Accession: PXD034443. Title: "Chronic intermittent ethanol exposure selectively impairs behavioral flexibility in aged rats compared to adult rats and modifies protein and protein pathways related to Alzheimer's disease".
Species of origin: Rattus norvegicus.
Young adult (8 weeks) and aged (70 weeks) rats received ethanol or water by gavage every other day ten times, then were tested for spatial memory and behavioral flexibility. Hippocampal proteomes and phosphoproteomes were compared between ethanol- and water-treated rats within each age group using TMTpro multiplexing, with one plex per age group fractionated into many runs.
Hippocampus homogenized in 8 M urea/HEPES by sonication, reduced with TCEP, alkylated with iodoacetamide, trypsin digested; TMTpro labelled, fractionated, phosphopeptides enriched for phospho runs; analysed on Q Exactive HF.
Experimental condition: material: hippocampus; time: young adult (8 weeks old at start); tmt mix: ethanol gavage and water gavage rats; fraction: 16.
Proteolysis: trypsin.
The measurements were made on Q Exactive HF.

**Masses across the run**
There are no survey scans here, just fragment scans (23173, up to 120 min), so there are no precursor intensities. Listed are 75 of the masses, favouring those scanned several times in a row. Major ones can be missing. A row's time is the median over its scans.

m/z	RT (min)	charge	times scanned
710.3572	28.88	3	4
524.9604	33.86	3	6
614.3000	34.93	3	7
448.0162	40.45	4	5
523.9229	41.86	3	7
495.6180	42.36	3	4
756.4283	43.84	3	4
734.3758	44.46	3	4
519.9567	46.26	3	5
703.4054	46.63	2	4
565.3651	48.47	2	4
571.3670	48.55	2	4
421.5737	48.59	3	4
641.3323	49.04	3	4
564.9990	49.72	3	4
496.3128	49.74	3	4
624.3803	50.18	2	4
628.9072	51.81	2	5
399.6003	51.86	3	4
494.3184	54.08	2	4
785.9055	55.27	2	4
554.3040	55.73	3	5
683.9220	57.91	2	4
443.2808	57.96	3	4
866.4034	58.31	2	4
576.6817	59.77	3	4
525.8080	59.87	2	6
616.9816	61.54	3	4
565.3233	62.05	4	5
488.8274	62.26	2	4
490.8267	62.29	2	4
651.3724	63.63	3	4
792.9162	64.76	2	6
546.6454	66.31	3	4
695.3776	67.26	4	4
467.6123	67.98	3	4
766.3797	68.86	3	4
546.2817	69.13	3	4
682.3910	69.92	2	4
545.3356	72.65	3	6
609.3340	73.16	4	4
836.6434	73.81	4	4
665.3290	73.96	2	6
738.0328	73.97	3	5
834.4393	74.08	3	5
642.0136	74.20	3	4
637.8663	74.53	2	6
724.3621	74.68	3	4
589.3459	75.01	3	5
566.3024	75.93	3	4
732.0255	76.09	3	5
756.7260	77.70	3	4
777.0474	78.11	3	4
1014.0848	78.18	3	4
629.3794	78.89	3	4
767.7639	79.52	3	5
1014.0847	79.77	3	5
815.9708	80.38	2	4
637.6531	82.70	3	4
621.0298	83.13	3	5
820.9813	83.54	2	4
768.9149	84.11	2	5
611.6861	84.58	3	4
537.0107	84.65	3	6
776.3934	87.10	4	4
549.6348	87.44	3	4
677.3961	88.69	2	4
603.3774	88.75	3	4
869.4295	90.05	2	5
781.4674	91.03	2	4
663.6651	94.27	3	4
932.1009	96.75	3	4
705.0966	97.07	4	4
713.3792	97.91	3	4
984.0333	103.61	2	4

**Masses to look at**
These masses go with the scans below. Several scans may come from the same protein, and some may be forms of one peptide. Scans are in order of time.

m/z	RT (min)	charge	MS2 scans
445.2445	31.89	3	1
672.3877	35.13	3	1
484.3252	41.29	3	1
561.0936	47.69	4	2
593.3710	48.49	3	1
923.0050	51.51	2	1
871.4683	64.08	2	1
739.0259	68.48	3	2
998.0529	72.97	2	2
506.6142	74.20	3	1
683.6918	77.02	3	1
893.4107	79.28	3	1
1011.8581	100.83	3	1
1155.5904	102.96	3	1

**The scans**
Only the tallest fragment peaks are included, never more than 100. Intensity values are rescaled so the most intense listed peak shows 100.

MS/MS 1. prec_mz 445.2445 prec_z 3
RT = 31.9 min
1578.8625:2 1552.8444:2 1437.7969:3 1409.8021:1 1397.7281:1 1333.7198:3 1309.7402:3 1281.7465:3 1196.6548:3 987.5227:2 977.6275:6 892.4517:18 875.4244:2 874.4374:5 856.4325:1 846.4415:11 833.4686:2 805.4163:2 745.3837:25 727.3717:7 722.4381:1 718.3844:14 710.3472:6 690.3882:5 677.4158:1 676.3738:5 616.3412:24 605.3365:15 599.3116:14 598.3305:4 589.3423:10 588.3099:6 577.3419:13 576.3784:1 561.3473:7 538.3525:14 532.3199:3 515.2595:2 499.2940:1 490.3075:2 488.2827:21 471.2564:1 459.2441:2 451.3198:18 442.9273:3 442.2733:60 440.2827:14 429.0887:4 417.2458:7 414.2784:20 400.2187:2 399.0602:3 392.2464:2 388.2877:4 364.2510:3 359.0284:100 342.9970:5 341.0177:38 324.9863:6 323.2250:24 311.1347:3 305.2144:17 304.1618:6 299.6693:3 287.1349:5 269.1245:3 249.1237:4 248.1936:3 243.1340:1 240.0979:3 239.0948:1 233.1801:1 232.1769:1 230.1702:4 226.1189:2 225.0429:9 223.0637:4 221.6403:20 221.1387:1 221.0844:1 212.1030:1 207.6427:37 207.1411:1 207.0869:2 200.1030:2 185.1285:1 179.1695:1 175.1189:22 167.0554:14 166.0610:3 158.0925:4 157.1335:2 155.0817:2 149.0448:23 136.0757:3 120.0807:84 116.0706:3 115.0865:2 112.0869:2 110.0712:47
Candidates, best first:
- [TMTpro]-HFEQAIER (confidence 99%)
What each peak is: y1 at 175.1189, y2 at 304.1618, y3 at 417.2458, y4 at 488.2827, y5 at 616.3412, y6 at 745.3837, y7 at 892.4517, b1 at 442.2733, b1²⁺ at 221.6403, b2 at 589.3423, b3 at 718.3844, b4 at 846.4415, b5²⁺ at 459.2441, y1-NH3 at 158.0925, y2-NH3 at 287.1349, y3-NH3 at 400.2187, y4-NH3 at 471.2564, y5-H2O at 598.3305, y5-NH3 at 599.3116, y5-H2O²⁺ at 299.6693, y6-H2O at 727.3717, y7-H2O at 874.4374, y7-NH3 at 875.4244, a1 at 414.2784, a2 at 561.3473, a3 at 690.3882, precursor at 1333.7198, int AI-CO at 157.1335, int AI at 185.1285, int QA at 200.1030, int IE at 243.1340, immonium H at 110.0712, immonium R-NH3 at 112.0869, immonium F at 120.0807, tag ion at 305.2144

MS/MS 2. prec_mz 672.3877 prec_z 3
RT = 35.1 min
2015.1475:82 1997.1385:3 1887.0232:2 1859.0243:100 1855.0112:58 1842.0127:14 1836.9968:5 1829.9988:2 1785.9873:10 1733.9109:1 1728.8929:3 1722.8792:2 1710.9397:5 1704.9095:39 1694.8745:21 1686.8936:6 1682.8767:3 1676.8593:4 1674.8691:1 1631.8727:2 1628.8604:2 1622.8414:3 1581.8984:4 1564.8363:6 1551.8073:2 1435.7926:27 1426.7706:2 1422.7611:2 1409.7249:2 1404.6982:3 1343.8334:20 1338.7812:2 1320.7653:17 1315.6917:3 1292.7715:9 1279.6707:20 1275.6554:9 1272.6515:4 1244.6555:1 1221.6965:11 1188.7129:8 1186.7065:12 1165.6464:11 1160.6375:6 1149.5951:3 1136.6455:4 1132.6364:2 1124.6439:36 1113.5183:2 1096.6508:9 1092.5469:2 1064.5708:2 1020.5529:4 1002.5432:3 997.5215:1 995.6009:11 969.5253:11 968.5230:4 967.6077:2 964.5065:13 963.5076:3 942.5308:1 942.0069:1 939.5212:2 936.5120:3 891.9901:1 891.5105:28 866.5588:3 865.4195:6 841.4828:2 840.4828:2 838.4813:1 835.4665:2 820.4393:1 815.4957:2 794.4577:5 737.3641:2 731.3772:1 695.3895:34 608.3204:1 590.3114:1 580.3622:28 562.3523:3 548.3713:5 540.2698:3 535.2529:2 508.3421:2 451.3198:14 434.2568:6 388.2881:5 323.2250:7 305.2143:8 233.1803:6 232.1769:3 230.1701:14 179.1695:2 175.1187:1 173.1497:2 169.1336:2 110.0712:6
Candidates, best first:
- [TMTpro]-EK[TMTpro]EEPVN[Deamidated]EK[TMTpro] (confidence 99%)
What each peak is: y1 at 451.3198, y2 at 580.3622, y3 at 695.3895, y4 at 794.4577, y5 at 891.5105, y6 at 1020.5529, y7 at 1149.5951, y8 at 1581.8984, b1 at 434.2568, b2 at 866.5588, b3 at 995.6009, b4 at 1124.6439, b5 at 1221.6965, b6 at 1320.7653, b7 at 1435.7926, b8 at 1564.8363, y2-H2O at 562.3523, y6-H2O at 1002.5432, a3 at 967.6077, a4 at 1096.6508, a6 at 1292.7715, precursor at 2015.1475, tag ion at 305.2143

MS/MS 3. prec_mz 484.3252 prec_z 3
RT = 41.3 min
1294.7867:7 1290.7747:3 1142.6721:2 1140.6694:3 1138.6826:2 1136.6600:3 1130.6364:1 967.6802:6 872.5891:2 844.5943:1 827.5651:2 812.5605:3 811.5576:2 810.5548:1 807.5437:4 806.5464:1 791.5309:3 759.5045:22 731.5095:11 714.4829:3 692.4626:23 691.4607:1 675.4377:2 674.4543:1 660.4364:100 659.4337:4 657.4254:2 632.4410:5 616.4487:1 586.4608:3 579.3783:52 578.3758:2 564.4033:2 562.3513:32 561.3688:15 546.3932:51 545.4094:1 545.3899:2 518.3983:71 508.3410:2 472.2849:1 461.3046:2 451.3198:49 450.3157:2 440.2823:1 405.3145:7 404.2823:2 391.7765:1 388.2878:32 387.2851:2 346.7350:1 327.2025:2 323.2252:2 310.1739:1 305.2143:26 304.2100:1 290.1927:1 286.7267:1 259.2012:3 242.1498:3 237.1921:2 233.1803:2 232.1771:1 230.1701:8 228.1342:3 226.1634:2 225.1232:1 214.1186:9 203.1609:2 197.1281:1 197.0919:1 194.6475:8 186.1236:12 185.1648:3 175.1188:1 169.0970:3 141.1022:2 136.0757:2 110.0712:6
Candidates, best first:
- K[TMTpro]INVLQK[TMTpro] (confidence 70%)
- anything else (confidence 30%)
What each peak is: y1 at 451.3198, y1²⁺ at 226.1634, y2 at 579.3783, y2²⁺ at 290.1927, y3 at 692.4626, y3²⁺ at 346.7350, y4 at 791.5309, b2 at 546.3932, b3 at 660.4364, b4 at 759.5045, b5 at 872.5891, y2-H2O at 561.3688, y2-NH3 at 562.3513, y3-H2O at 674.4543, y3-NH3 at 675.4377, a1 at 405.3145, a2 at 518.3983, a3 at 632.4410, a4 at 731.5095, a5 at 844.5943, int NV-CO at 186.1236, int NV at 214.1186, int IN at 228.1342, int LQ at 242.1498, int INV at 327.2025, tag ion at 305.2143

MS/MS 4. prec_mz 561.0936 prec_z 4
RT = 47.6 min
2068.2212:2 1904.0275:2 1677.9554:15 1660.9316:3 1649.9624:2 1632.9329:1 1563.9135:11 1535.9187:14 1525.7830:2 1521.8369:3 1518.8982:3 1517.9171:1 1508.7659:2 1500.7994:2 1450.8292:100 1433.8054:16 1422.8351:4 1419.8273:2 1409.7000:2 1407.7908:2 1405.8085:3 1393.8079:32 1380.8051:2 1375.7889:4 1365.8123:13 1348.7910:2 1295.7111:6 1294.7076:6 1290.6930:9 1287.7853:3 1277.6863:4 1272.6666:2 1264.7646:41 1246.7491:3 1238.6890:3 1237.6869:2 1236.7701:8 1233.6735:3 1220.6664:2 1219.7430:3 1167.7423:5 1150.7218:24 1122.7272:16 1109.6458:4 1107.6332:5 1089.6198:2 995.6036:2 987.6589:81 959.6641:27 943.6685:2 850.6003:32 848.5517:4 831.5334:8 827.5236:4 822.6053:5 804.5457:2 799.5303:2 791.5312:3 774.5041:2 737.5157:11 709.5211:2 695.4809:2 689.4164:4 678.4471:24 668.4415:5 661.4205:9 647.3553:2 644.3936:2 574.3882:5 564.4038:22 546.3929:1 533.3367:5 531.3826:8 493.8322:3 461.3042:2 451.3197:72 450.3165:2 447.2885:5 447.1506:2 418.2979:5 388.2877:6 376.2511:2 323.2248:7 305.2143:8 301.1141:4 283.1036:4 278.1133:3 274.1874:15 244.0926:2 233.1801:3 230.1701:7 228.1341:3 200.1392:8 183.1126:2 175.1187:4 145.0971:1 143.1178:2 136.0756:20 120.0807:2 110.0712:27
Candidates, best first:
- [TMTpro]-K[TMTpro]LHYNEGLNIK[TMTpro] (confidence 99%)
What each peak is: y1 at 451.3197, y2 at 564.4038, y3 at 678.4471, y4 at 791.5312, y5 at 848.5517, b1 at 737.5157, b2 at 850.6003, b3 at 987.6589, b4 at 1150.7218, b5 at 1264.7646, b6 at 1393.8079, b7 at 1450.8292, b8 at 1563.9135, b9 at 1677.9554, y2-H2O at 546.3929, y3-NH3 at 661.4205, y4-NH3 at 774.5041, y5-NH3 at 831.5334, b5-H2O at 1246.7491, b6-H2O at 1375.7889, b7-NH3 at 1433.8054, b9-NH3 at 1660.9316, a1 at 709.5211, a2 at 822.6053, a3 at 959.6641, a4 at 1122.7272, a5 at 1236.7701, a6 at 1365.8123, a7 at 1422.8351, a8 at 1535.9187, a9 at 1649.9624, int LN-CO at 200.1392, int LN at 228.1341, int NE at 244.0926, int YN at 278.1133, int NEG-H2O at 283.1036, int NEG at 301.1141, immonium H at 110.0712, immonium Y at 136.0756, tag ion at 305.2143

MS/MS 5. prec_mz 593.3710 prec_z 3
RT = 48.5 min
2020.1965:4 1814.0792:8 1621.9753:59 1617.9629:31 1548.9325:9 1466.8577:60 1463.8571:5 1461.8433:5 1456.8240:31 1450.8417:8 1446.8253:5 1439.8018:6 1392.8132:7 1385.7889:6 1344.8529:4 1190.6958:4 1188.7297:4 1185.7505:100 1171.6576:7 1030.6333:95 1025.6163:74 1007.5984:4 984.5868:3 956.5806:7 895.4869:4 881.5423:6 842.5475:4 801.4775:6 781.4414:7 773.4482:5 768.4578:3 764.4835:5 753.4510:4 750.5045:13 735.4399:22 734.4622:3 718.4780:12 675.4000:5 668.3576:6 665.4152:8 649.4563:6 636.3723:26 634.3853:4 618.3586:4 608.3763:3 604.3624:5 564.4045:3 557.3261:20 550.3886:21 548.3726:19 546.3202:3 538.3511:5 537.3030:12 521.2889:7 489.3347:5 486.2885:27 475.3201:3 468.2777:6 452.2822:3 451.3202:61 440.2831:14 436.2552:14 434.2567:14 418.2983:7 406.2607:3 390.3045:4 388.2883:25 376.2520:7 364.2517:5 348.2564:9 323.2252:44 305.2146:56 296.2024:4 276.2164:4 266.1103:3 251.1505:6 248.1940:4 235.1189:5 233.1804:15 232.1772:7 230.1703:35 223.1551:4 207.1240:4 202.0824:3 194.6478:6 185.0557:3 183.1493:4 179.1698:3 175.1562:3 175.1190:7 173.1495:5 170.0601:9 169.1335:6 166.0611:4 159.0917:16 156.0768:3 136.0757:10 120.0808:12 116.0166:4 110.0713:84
Candidates, best first:
- [TMTpro]-ESFLNK[TMTpro]K[TMTpro] (confidence 90%)
What each peak is: y1 at 451.3202, y6 at 1344.8529, b1 at 434.2567, b2 at 521.2889, b3 at 668.3576, b4 at 781.4414, b5 at 895.4869, a1 at 406.2607, a4 at 753.4510, immonium F at 120.0808, tag ion at 305.2146

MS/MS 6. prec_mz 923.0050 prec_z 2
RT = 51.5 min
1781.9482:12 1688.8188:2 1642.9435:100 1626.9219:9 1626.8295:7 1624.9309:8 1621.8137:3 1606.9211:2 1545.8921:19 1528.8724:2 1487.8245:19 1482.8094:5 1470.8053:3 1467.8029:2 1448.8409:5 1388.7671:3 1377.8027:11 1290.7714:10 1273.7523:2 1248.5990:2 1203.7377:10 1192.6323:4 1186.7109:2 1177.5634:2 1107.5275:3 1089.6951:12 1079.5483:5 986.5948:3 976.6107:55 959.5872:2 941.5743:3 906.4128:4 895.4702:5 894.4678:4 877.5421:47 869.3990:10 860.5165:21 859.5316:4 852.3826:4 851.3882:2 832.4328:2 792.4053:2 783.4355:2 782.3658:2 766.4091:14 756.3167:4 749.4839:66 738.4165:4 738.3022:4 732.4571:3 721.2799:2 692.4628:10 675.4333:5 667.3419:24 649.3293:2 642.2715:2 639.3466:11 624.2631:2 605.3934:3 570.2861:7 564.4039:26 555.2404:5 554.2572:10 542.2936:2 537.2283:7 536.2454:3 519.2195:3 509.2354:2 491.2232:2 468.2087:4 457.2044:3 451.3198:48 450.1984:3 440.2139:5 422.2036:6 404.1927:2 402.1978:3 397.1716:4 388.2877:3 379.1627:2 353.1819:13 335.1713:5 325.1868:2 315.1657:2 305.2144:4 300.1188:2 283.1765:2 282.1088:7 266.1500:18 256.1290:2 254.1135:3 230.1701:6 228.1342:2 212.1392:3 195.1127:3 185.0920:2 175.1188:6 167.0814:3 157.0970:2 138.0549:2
Candidates, best first:
- DSPPASSNIVQGQIK[TMTpro] (confidence 99%)
What each peak is: y1 at 451.3198, y2 at 564.4039, y3 at 692.4628, y4 at 749.4839, y5 at 877.5421, y6 at 976.6107, y7 at 1089.6951, y8 at 1203.7377, y9 at 1290.7714, y10 at 1377.8027, y11 at 1448.8409, y12 at 1545.8921, y13 at 1642.9435, b3 at 300.1188, b4 at 397.1716, b5 at 468.2087, b6 at 555.2404, b7 at 642.2715, b8 at 756.3167, b9 at 869.3990, y3-NH3 at 675.4333, y4-NH3 at 732.4571, y5-NH3 at 860.5165, y6-NH3 at 959.5872, y8-NH3 at 1186.7109, y9-NH3 at 1273.7523, y12-NH3 at 1528.8724, y13-H2O at 1624.9309, b3-H2O at 282.1088, b4-H2O at 379.1627, b5-H2O at 450.1984, b6-H2O at 537.2283, b7-H2O at 624.2631, b8-H2O at 738.3022, b9-H2O at 851.3882, a5 at 440.2139, int SP-CO at 157.0970, int SP-H2O at 167.0814, int SP at 185.0920, int PP at 195.1127, int NI at 228.1342, int PAS at 256.1290, int PPA at 266.1500, int SNI at 315.1657, int SPPA at 353.1819, int SSNI at 402.1978, int PASSN at 457.2044, int PPASSN at 554.2572, int PASSNI at 570.2861, tag ion at 305.2144

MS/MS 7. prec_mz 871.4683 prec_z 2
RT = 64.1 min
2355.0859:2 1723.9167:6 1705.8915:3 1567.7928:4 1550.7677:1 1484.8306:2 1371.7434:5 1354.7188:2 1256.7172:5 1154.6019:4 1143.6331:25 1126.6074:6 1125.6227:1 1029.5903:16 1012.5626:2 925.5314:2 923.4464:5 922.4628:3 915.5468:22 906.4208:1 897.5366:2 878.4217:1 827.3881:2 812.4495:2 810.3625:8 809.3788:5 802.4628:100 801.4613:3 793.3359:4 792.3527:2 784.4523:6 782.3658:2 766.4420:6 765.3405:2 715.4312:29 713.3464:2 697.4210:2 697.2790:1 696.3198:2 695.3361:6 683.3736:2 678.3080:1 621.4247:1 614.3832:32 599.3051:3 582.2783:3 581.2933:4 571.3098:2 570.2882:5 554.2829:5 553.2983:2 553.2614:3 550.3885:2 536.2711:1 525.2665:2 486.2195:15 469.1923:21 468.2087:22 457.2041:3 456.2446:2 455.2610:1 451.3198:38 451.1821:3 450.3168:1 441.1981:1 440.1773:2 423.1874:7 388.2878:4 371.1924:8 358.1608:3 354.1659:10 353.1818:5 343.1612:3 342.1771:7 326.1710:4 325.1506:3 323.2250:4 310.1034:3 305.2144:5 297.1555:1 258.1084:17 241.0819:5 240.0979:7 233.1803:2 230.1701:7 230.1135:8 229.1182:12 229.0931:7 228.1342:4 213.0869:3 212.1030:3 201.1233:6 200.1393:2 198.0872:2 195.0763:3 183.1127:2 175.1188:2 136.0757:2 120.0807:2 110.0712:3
Candidates, best first:
- QELDINNISTYK[TMTpro] (confidence 99%)
What each peak is: y1 at 451.3198, y2 at 614.3832, y3 at 715.4312, y4 at 802.4628, y5 at 915.5468, y6 at 1029.5903, y7 at 1143.6331, y8 at 1256.7172, y9 at 1371.7434, y10 at 1484.8306, b2 at 258.1084, b3 at 371.1924, b4 at 486.2195, b5 at 599.3051, b6 at 713.3464, b7 at 827.3881, y3-H2O at 697.4210, y4-H2O at 784.4523, y5-H2O at 897.5366, y6-NH3 at 1012.5626, y7-H2O at 1125.6227, y7-NH3 at 1126.6074, y9-NH3 at 1354.7188, b2-H2O at 240.0979, b2-NH3 at 241.0819, b3-H2O at 353.1818, b3-NH3 at 354.1659, b4-H2O at 468.2087, b4-NH3 at 469.1923, b5-H2O at 581.2933, b5-NH3 at 582.2783, b6-H2O at 695.3361, b6-NH3 at 696.3198, b7-H2O at 809.3788, b7-NH3 at 810.3625, b8-H2O at 922.4628, b8-NH3 at 923.4464, a2 at 230.1135, a5 at 571.3098, int IS-H2O at 183.1127, int IN-CO at 200.1393, int IS at 201.1233, int IN at 228.1342, int NN at 229.0931, int LD at 229.1182, int INN at 342.1771, int DIN at 343.1612, int ELD at 358.1608, int INNI at 455.2610, int LDIN at 456.2446, int DINN at 457.2041, immonium Y at 136.0757, tag ion at 305.2144

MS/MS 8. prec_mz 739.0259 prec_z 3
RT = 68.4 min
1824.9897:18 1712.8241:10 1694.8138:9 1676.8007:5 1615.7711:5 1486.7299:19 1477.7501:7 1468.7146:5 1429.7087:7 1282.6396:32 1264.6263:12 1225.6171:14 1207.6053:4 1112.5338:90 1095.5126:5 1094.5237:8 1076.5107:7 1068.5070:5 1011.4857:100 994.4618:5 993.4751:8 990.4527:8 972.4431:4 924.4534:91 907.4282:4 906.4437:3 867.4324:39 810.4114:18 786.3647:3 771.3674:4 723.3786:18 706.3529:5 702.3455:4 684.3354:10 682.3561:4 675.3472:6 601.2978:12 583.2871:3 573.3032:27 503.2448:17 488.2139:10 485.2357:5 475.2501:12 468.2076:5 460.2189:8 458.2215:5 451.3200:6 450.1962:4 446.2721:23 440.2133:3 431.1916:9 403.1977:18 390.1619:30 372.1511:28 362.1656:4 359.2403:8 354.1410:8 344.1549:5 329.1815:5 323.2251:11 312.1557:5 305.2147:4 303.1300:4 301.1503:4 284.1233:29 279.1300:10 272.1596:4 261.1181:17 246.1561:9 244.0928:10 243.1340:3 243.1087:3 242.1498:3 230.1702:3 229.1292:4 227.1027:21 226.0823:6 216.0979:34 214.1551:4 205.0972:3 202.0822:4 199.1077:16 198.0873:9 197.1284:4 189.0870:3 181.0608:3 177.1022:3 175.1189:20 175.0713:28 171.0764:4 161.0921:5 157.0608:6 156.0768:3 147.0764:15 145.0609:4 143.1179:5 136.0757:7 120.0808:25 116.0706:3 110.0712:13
Candidates, best first:
- SSSQIPEGFGLTSGGSNYSLAR (confidence 99%)
What each peak is: y1 at 175.1189, y2 at 246.1561, y3 at 359.2403, y4 at 446.2721, y6 at 723.3786, y7 at 810.4114, y8 at 867.4324, y9 at 924.4534, y10 at 1011.4857, y11 at 1112.5338, y12 at 1225.6171, y13 at 1282.6396, y14 at 1429.7087, y15 at 1486.7299, y16 at 1615.7711, y17 at 1712.8241, b2 at 175.0713, b4 at 390.1619, b5 at 503.2448, b8 at 786.3647, b10 at 990.4527, y2-NH3 at 229.1292, y6-NH3 at 706.3529, y9-H2O at 906.4437, y9-NH3 at 907.4282, y10-H2O at 993.4751, y10-NH3 at 994.4618, y11-H2O at 1094.5237, y11-NH3 at 1095.5126, y12-H2O at 1207.6053, y13-H2O at 1264.6263, y15-H2O at 1468.7146, y17-H2O at 1694.8138, b2-H2O at 157.0608, b3-H2O at 244.0928, b4-H2O at 372.1511, b5-H2O at 485.2357, b10-H2O at 972.4431, a2 at 147.0764, a4 at 362.1656, a5 at 475.2501, int SG at 145.0609, int TS-CO at 161.0921, int TS-H2O at 171.0764, int GF-CO at 177.1022, int TS at 189.0870, int SQ-H2O at 198.0873, int PE-CO at 199.1077, int SN at 202.0822, int GF at 205.0972, int QI-CO at 214.1551, int SQ at 216.0979, int PE at 227.1027, int QI at 242.1498, int GLT at 272.1596, int PEG at 284.1233, int SSQ at 303.1300, int SQI at 329.1815, int PEGF at 431.1916, int PEGFG at 488.2139, int PEGFGL at 601.2978, immonium F at 120.0808, immonium Y at 136.0757

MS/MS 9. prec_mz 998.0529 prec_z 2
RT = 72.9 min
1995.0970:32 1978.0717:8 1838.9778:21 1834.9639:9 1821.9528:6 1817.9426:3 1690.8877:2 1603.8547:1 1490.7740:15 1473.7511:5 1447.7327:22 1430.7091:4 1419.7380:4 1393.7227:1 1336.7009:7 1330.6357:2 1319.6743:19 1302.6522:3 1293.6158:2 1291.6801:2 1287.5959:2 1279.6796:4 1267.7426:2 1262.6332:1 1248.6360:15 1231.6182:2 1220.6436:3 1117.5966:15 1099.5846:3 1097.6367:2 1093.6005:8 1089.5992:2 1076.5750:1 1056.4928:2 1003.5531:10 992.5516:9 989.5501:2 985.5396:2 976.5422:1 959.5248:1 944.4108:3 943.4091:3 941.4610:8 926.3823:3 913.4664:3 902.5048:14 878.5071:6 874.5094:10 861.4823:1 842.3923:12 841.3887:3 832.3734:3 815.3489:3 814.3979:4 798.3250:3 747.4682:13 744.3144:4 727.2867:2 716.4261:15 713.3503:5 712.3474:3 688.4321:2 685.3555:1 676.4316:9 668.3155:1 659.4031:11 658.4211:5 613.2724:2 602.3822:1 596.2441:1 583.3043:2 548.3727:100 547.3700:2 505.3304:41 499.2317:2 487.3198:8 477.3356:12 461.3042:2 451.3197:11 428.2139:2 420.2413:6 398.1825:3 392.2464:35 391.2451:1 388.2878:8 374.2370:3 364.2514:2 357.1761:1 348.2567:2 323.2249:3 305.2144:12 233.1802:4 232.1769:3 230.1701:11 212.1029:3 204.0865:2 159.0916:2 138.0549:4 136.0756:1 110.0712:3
Candidates, best first:
- [TMTpro]-SLPNWTNMAQPK[TMTpro] (confidence 99%)
What each peak is: y1 at 451.3197, y2 at 548.3727, y3 at 676.4316, y4 at 747.4682, y5 at 878.5071, y6 at 992.5516, y7 at 1093.6005, y8 at 1279.6796, y9 at 1393.7227, y10 at 1490.7740, y11 at 1603.8547, b1 at 392.2464, b2 at 505.3304, b3 at 602.3822, b4 at 716.4261, b5 at 902.5048, b6 at 1003.5531, b7 at 1117.5966, b8 at 1248.6360, b9 at 1319.6743, b10 at 1447.7327, y3-H2O at 658.4211, y3-NH3 at 659.4031, y5-NH3 at 861.4823, y7-NH3 at 1076.5750, y10-NH3 at 1473.7511, b2-H2O at 487.3198, b6-H2O at 985.5396, b7-H2O at 1099.5846, b8-NH3 at 1231.6182, b9-NH3 at 1302.6522, b10-NH3 at 1430.7091, a1 at 364.2514, a2 at 477.3356, a4 at 688.4321, a5 at 874.5094, a7 at 1089.5992, a8 at 1220.6436, a9 at 1291.6801, a10 at 1419.7380, precursor at 1995.0970, int PN at 212.1029, int PNW at 398.1825, int PNWT at 499.2317, int PNWTN at 613.2724, int PNWTNM at 744.3144, immonium W at 159.0916, tag ion at 305.2144

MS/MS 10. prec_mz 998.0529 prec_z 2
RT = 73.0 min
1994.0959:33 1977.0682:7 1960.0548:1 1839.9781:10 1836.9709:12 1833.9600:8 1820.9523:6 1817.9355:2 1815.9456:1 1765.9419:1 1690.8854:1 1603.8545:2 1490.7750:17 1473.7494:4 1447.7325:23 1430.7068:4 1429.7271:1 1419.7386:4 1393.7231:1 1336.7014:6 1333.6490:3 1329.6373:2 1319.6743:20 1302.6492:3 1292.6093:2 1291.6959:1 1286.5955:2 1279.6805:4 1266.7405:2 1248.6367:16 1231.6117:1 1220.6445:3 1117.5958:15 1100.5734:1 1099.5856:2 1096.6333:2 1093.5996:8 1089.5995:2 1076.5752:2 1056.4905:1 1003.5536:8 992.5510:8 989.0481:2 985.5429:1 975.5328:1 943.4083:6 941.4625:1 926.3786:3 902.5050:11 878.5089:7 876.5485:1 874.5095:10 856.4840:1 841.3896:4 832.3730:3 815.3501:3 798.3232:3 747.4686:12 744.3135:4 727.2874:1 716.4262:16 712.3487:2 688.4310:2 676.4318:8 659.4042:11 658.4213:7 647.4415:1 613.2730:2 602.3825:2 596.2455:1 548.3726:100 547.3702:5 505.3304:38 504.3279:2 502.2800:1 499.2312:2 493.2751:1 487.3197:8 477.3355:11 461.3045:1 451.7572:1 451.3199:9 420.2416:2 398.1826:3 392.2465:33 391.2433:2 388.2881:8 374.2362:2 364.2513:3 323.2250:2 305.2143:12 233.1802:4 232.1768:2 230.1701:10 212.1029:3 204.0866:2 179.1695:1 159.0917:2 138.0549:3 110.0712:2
Same precursor as scan 9 and at about the same time. The peaks in common include scan 9's y4, y5, y6, y7, y8, y9, y10 and y11.
Candidates, best first:
- [TMTpro]-SLPNWTNMAQPK[TMTpro] (confidence 99%)
What each peak is: y1 at 451.3199, y2 at 548.3726, y3 at 676.4318, y4 at 747.4686, y5 at 878.5089, y6 at 992.5510, y7 at 1093.5996, y8 at 1279.6805, y9 at 1393.7231, y10 at 1490.7750, y11 at 1603.8545, b1 at 392.2465, b2 at 505.3304, b3 at 602.3825, b4 at 716.4262, b5 at 902.5050, b6 at 1003.5536, b7 at 1117.5958, b8 at 1248.6367, b9 at 1319.6743, b10 at 1447.7325, y3-H2O at 658.4213, y3-NH3 at 659.4042, y6-NH3 at 975.5328, y7-NH3 at 1076.5752, y10-NH3 at 1473.7494, b2-H2O at 487.3197, b6-H2O at 985.5429, b7-H2O at 1099.5856, b7-NH3 at 1100.5734, b8-NH3 at 1231.6117, b9-NH3 at 1302.6492, b10-H2O at 1429.7271, b10-NH3 at 1430.7068, a1 at 364.2513, a2 at 477.3355, a4 at 688.4310, a5 at 874.5095, a7 at 1089.5995, a8 at 1220.6445, a10 at 1419.7386, precursor-H2O²⁺ at 989.0481, int PN at 212.1029, int PNW at 398.1826, int PNWT at 499.2312, int PNWTN at 613.2730, int PNWTNM at 744.3135, immonium W at 159.0917, tag ion at 305.2143

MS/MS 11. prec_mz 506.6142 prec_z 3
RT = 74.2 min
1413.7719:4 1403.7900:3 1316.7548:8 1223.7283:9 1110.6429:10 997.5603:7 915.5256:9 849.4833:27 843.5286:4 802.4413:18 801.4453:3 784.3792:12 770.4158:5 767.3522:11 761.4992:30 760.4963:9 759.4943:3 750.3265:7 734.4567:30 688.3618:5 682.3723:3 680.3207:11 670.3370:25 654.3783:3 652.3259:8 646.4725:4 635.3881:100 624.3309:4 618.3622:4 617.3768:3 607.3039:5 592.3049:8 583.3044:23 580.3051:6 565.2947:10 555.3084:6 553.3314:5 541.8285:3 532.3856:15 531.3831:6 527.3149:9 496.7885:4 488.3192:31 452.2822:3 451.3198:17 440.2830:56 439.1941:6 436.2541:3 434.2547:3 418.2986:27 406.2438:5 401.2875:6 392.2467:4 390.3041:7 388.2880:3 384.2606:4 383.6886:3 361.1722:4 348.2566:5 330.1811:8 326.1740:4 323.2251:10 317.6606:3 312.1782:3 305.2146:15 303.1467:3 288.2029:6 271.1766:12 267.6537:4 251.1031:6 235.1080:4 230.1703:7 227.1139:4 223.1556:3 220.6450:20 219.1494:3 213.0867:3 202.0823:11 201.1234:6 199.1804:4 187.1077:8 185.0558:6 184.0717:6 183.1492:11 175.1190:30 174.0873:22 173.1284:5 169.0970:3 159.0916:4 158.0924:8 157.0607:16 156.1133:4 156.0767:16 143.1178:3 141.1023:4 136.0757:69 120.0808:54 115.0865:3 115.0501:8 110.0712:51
Candidates, best first:
- [TMTpro]-NSYDVFSLLR (confidence 99%)
What each peak is: y1 at 175.1190, y2 at 288.2029, y3 at 401.2875, y4 at 488.3192, y5 at 635.3881, y6 at 734.4567, y7 at 849.4833, b4 at 784.3792, y1-NH3 at 158.0924, y2-NH3 at 271.1766, y3-NH3 at 384.2606, y5-H2O at 617.3768, y5-NH3 at 618.3622, b3-NH3 at 652.3259, b4-NH3 at 767.3522, immonium F at 120.0808, immonium Y at 136.0757, tag ion at 305.2146

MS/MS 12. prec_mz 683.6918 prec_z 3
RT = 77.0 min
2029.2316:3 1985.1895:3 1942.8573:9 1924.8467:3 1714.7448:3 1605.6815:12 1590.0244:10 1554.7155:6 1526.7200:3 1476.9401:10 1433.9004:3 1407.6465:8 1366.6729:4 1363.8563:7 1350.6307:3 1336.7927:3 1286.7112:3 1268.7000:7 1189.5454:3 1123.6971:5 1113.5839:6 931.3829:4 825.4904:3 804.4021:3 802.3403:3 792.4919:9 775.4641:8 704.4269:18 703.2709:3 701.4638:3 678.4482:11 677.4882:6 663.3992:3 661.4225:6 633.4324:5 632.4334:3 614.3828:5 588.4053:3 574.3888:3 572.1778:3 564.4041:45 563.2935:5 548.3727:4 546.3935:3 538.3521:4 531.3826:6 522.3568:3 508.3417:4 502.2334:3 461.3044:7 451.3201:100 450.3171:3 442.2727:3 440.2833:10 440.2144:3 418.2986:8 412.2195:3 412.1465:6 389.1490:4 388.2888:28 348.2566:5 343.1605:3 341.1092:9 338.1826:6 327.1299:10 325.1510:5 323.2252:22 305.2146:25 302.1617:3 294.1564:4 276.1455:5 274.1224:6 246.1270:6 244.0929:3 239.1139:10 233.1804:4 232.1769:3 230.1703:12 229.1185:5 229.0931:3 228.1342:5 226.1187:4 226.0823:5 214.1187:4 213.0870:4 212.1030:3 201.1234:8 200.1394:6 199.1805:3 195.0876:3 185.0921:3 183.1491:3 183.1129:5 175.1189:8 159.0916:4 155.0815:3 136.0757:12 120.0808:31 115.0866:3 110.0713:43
Candidates, best first:
- ENDAC[Carbamidomethyl]LVEVNLNNIK[TMTpro] (confidence 99%)
What each peak is: y1 at 451.3201, y2 at 564.4041, y3 at 678.4482, y4 at 792.4919, b2 at 244.0929, b6 at 703.2709, b7 at 802.3403, b8 at 931.3829, y2-H2O at 546.3935, y3-NH3 at 661.4225, y4-NH3 at 775.4641, b2-H2O at 226.0823, b3-H2O at 341.1092, b4-H2O at 412.1465, b5-H2O at 572.1778, int EVN-H2O at 325.1510, int EVN at 343.1605, int C[Carbamidomethyl]LVE at 502.2334, tag ion at 305.2146

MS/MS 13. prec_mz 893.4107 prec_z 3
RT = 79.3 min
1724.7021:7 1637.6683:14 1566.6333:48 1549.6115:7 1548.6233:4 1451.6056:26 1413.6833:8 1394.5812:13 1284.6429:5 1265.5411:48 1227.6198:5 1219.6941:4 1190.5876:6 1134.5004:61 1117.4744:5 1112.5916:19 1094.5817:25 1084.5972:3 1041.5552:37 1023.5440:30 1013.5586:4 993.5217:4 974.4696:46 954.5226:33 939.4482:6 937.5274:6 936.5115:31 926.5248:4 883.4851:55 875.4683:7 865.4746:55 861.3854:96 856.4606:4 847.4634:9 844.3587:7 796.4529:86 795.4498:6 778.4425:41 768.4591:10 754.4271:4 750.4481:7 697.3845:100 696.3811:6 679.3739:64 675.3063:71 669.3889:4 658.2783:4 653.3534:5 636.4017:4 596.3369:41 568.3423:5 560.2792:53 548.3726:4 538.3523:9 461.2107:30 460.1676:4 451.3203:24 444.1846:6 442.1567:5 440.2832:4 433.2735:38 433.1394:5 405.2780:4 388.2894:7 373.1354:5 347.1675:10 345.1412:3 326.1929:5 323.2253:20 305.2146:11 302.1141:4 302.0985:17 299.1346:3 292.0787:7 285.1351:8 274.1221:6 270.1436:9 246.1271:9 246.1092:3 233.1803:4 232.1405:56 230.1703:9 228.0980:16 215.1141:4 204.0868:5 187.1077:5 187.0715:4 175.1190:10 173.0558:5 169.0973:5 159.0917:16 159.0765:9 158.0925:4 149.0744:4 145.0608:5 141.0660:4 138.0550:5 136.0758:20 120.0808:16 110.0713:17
Candidates, best first:
- [TMTpro]-QYTVSASAN[Deamidated]GEMC[Carbamidomethyl]LWDVNDGR (confidence 99%)
What each peak is: y1 at 175.1190, y2 at 232.1405, y3 at 347.1675, y4 at 461.2107, y5 at 560.2792, y6 at 675.3063, y7 at 861.3854, y8 at 974.4696, y9 at 1134.5004, y10 at 1265.5411, y11 at 1394.5812, y12 at 1451.6056, y13 at 1566.6333, y14 at 1637.6683, y15 at 1724.7021, b1 at 433.2735, b2 at 596.3369, b3 at 697.3845, b4 at 796.4529, b5 at 883.4851, b6 at 954.5226, b7 at 1041.5552, b8 at 1112.5916, b9 at 1227.6198, b10 at 1284.6429, b11 at 1413.6833, y1-NH3 at 158.0925, y2-NH3 at 215.1141, y4-NH3 at 444.1846, y6-NH3 at 658.2783, y7-NH3 at 844.3587, y9-NH3 at 1117.4744, y13-H2O at 1548.6233, y13-NH3 at 1549.6115, b3-H2O at 679.3739, b4-H2O at 778.4425, b5-H2O at 865.4746, b6-H2O at 936.5115, b7-H2O at 1023.5440, b8-H2O at 1094.5817, a1 at 405.2780, a2 at 568.3423, a3 at 669.3889, a4 at 768.4591, a6 at 926.5248, a7 at 1013.5586, a8 at 1084.5972, int SA-H2O at 141.0660, int N[Deamidated]G-CO at 145.0608, int SA at 159.0765, int VS-H2O at 169.0973, int N[Deamidated]G at 173.0558, int AN[Deamidated] at 187.0715, int VS at 187.1077, int SAS-H2O at 228.0980, int SAS at 246.1092, int C[Carbamidomethyl]L-CO at 246.1271, int C[Carbamidomethyl]L at 274.1221, int MC[Carbamidomethyl] at 292.0787, int N[Deamidated]GE at 302.0985, int WD at 302.1141, int ASAN[Deamidated] at 345.1412, int AN[Deamidated]GE at 373.1354, int N[Deamidated]GEM at 433.1394, immonium Y at 136.0758, immonium W at 159.0917, tag ion at 305.2146

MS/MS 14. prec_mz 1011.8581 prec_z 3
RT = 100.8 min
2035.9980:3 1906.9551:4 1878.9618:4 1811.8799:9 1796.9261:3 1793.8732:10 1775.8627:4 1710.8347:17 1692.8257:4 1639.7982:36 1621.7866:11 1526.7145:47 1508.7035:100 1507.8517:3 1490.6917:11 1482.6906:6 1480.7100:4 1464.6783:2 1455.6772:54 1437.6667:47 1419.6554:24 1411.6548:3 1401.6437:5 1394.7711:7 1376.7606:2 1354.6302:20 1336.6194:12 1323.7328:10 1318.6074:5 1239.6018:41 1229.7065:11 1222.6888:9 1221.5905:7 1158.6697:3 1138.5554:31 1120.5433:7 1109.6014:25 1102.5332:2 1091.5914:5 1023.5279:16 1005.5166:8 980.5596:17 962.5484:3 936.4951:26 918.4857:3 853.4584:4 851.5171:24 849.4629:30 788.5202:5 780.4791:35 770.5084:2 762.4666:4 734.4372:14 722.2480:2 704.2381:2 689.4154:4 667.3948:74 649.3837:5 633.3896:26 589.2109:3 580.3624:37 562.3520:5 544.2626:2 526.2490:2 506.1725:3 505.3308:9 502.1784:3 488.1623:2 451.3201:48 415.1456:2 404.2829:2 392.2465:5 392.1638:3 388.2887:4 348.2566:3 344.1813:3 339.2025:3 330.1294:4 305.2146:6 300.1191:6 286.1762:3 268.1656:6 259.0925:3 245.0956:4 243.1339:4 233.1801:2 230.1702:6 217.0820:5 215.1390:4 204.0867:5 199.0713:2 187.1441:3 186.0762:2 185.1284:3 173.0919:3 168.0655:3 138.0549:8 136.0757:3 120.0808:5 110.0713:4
Candidates, best first:
- [TMTpro]-SLQTDSSN[Deamidated]TDTALATLEEALSEK[TMTpro] (confidence 99%)
What each peak is: y1 at 451.3201, y2 at 580.3624, y3 at 667.3948, y4 at 780.4791, y5 at 851.5171, y6 at 980.5596, y7 at 1109.6014, y8 at 1222.6888, y9 at 1323.7328, y10 at 1394.7711, y11 at 1507.8517, b1 at 392.2465, b2 at 505.3308, b3 at 633.3896, b4 at 734.4372, b5 at 849.4629, b6 at 936.4951, b7 at 1023.5279, b8 at 1138.5554, b9 at 1239.6018, b10 at 1354.6302, b11 at 1455.6772, b12 at 1526.7145, b13 at 1639.7982, b14 at 1710.8347, b15 at 1811.8799, y2-H2O at 562.3520, y3-H2O at 649.3837, y4-H2O at 762.4666, y6-H2O at 962.5484, y7-H2O at 1091.5914, y10-H2O at 1376.7606, b6-H2O at 918.4857, b7-H2O at 1005.5166, b8-H2O at 1120.5433, b9-H2O at 1221.5905, b10-H2O at 1336.6194, b11-H2O at 1437.6667, b12-H2O at 1508.7035, b13-H2O at 1621.7866, b14-H2O at 1692.8257, b15-H2O at 1793.8732, b16-H2O at 1906.9551, b17-H2O at 2035.9980, int TA at 173.0919, int AL at 185.1284, int TL-CO at 187.1441, int TD-H2O at 199.0713, int TL at 215.1390, int TD at 217.0820, int LE at 243.1339, int EE at 259.0925, int TAL-H2O at 268.1656, int TAL at 286.1762, int EEA at 330.1294, int TLE at 344.1813, tag ion at 305.2146

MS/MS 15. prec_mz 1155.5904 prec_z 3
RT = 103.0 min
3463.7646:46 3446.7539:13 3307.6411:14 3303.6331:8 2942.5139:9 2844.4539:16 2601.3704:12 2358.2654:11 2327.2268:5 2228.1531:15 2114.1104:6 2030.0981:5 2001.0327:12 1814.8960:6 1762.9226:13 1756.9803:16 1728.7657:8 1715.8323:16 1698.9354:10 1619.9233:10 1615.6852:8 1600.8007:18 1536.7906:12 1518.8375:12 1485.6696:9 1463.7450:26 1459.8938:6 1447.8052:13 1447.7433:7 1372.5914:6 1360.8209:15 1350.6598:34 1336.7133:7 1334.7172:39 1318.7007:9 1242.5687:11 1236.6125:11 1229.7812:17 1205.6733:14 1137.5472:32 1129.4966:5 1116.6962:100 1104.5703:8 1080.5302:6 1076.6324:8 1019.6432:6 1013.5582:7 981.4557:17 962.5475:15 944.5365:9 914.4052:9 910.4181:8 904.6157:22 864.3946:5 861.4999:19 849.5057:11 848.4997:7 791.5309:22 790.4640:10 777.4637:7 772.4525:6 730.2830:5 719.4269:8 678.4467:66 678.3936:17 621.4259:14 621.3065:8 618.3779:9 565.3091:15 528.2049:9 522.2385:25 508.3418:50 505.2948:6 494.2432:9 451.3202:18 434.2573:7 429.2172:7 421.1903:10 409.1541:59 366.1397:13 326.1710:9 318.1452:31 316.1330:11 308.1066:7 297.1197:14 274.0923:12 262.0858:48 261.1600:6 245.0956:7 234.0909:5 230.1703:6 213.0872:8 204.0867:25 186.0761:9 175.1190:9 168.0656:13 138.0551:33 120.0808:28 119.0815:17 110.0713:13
Candidates, best first:
- TC[Carbamidomethyl]FLVNEGWSQLAAMHC[Carbamidomethyl]VMLPDLLGLGK[TMTpro] (confidence 99%)
What each peak is: y1 at 451.3202, y2 at 508.3418, y3 at 621.4259, y4 at 678.4467, y5 at 791.5309, y6 at 904.6157, y7 at 1019.6432, y8 at 1116.6962, y9 at 1229.7812, y10 at 1360.8209, y11 at 1459.8938, y12 at 1619.9233, y13 at 1756.9803, y16 at 2030.0981, y19 at 2358.2654, y21 at 2601.3704, y23 at 2844.4539, b2 at 262.0858, b3 at 409.1541, b4 at 522.2385, b5 at 621.3065, b7 at 864.3946, y24-NH3²⁺ at 1463.7450, a2 at 234.0909, a4 at 494.2432, int PD at 213.0872, int FL at 261.1600, int C[Carbamidomethyl]F at 308.1066, int LPD at 326.1710, int C[Carbamidomethyl]FL at 421.1903, int MHC[Carbamidomethyl]V at 528.2049, immonium H at 110.0713, immonium F at 120.0808

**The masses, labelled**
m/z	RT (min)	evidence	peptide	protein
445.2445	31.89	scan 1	[TMTpro]-HFEQAIER	Afg3l2
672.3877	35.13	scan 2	[TMTpro]-EK[TMTpro]EEPVN[Deamidated]EK[TMTpro]	Afg3l2
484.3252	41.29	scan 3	K[TMTpro]INVLQK[TMTpro] (uncertain)	Erc2, if the peptide is right
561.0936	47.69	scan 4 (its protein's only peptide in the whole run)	[TMTpro]-K[TMTpro]LHYNEGLNIK[TMTpro]	Ppp1r2 (rests on one peptide)
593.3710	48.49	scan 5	[TMTpro]-ESFLNK[TMTpro]K[TMTpro]	Erc2
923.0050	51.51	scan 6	DSPPASSNIVQGQIK[TMTpro]	Wdr7
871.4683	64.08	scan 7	QELDINNISTYK[TMTpro]	Calb1
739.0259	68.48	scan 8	SSSQIPEGFGLTSGGSNYSLAR	Wdr7
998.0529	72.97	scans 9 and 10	[TMTpro]-SLPNWTNMAQPK[TMTpro]	Exoc4
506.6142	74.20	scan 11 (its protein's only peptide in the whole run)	[TMTpro]-NSYDVFSLLR	Uvrag (rests on one peptide)
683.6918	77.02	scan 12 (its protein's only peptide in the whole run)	ENDAC[Carbamidomethyl]LVEVNLNNIK[TMTpro]	Tmod3 (rests on one peptide)
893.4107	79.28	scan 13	[TMTpro]-QYTVSASAN[Deamidated]GEMC[Carbamidomethyl]LWDVNDGR	Wdr7
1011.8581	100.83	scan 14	[TMTpro]-SLQTDSSN[Deamidated]TDTALATLEEALSEK[TMTpro]	Erc2
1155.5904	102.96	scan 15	TC[Carbamidomethyl]FLVNEGWSQLAAMHC[Carbamidomethyl]VMLPDLLGLGK[TMTpro]	Wdr7

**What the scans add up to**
- Scans 1 and 2: 2 peptides of AFG3 like matrix AAA peptidase subunit 2 (Afg3l2, F1LN92). These scans cover residues 543-550 and 791-799 of its 802 residues.
- Scans 5 and 14: 2 peptides of ERC protein 2 (Erc2, Q8K3M6). These scans cover residues 503-509 and 571-593 of its 957 residues. Scan 3 may belong here too.
- Scans 6, 8, 13 and 15: 4 peptides of WD repeat-containing protein 7 (Wdr7, Q9ERH3). These scans cover residues 80-100, 934-948, 974-1001 and 1150-1171 of its 1488 residues.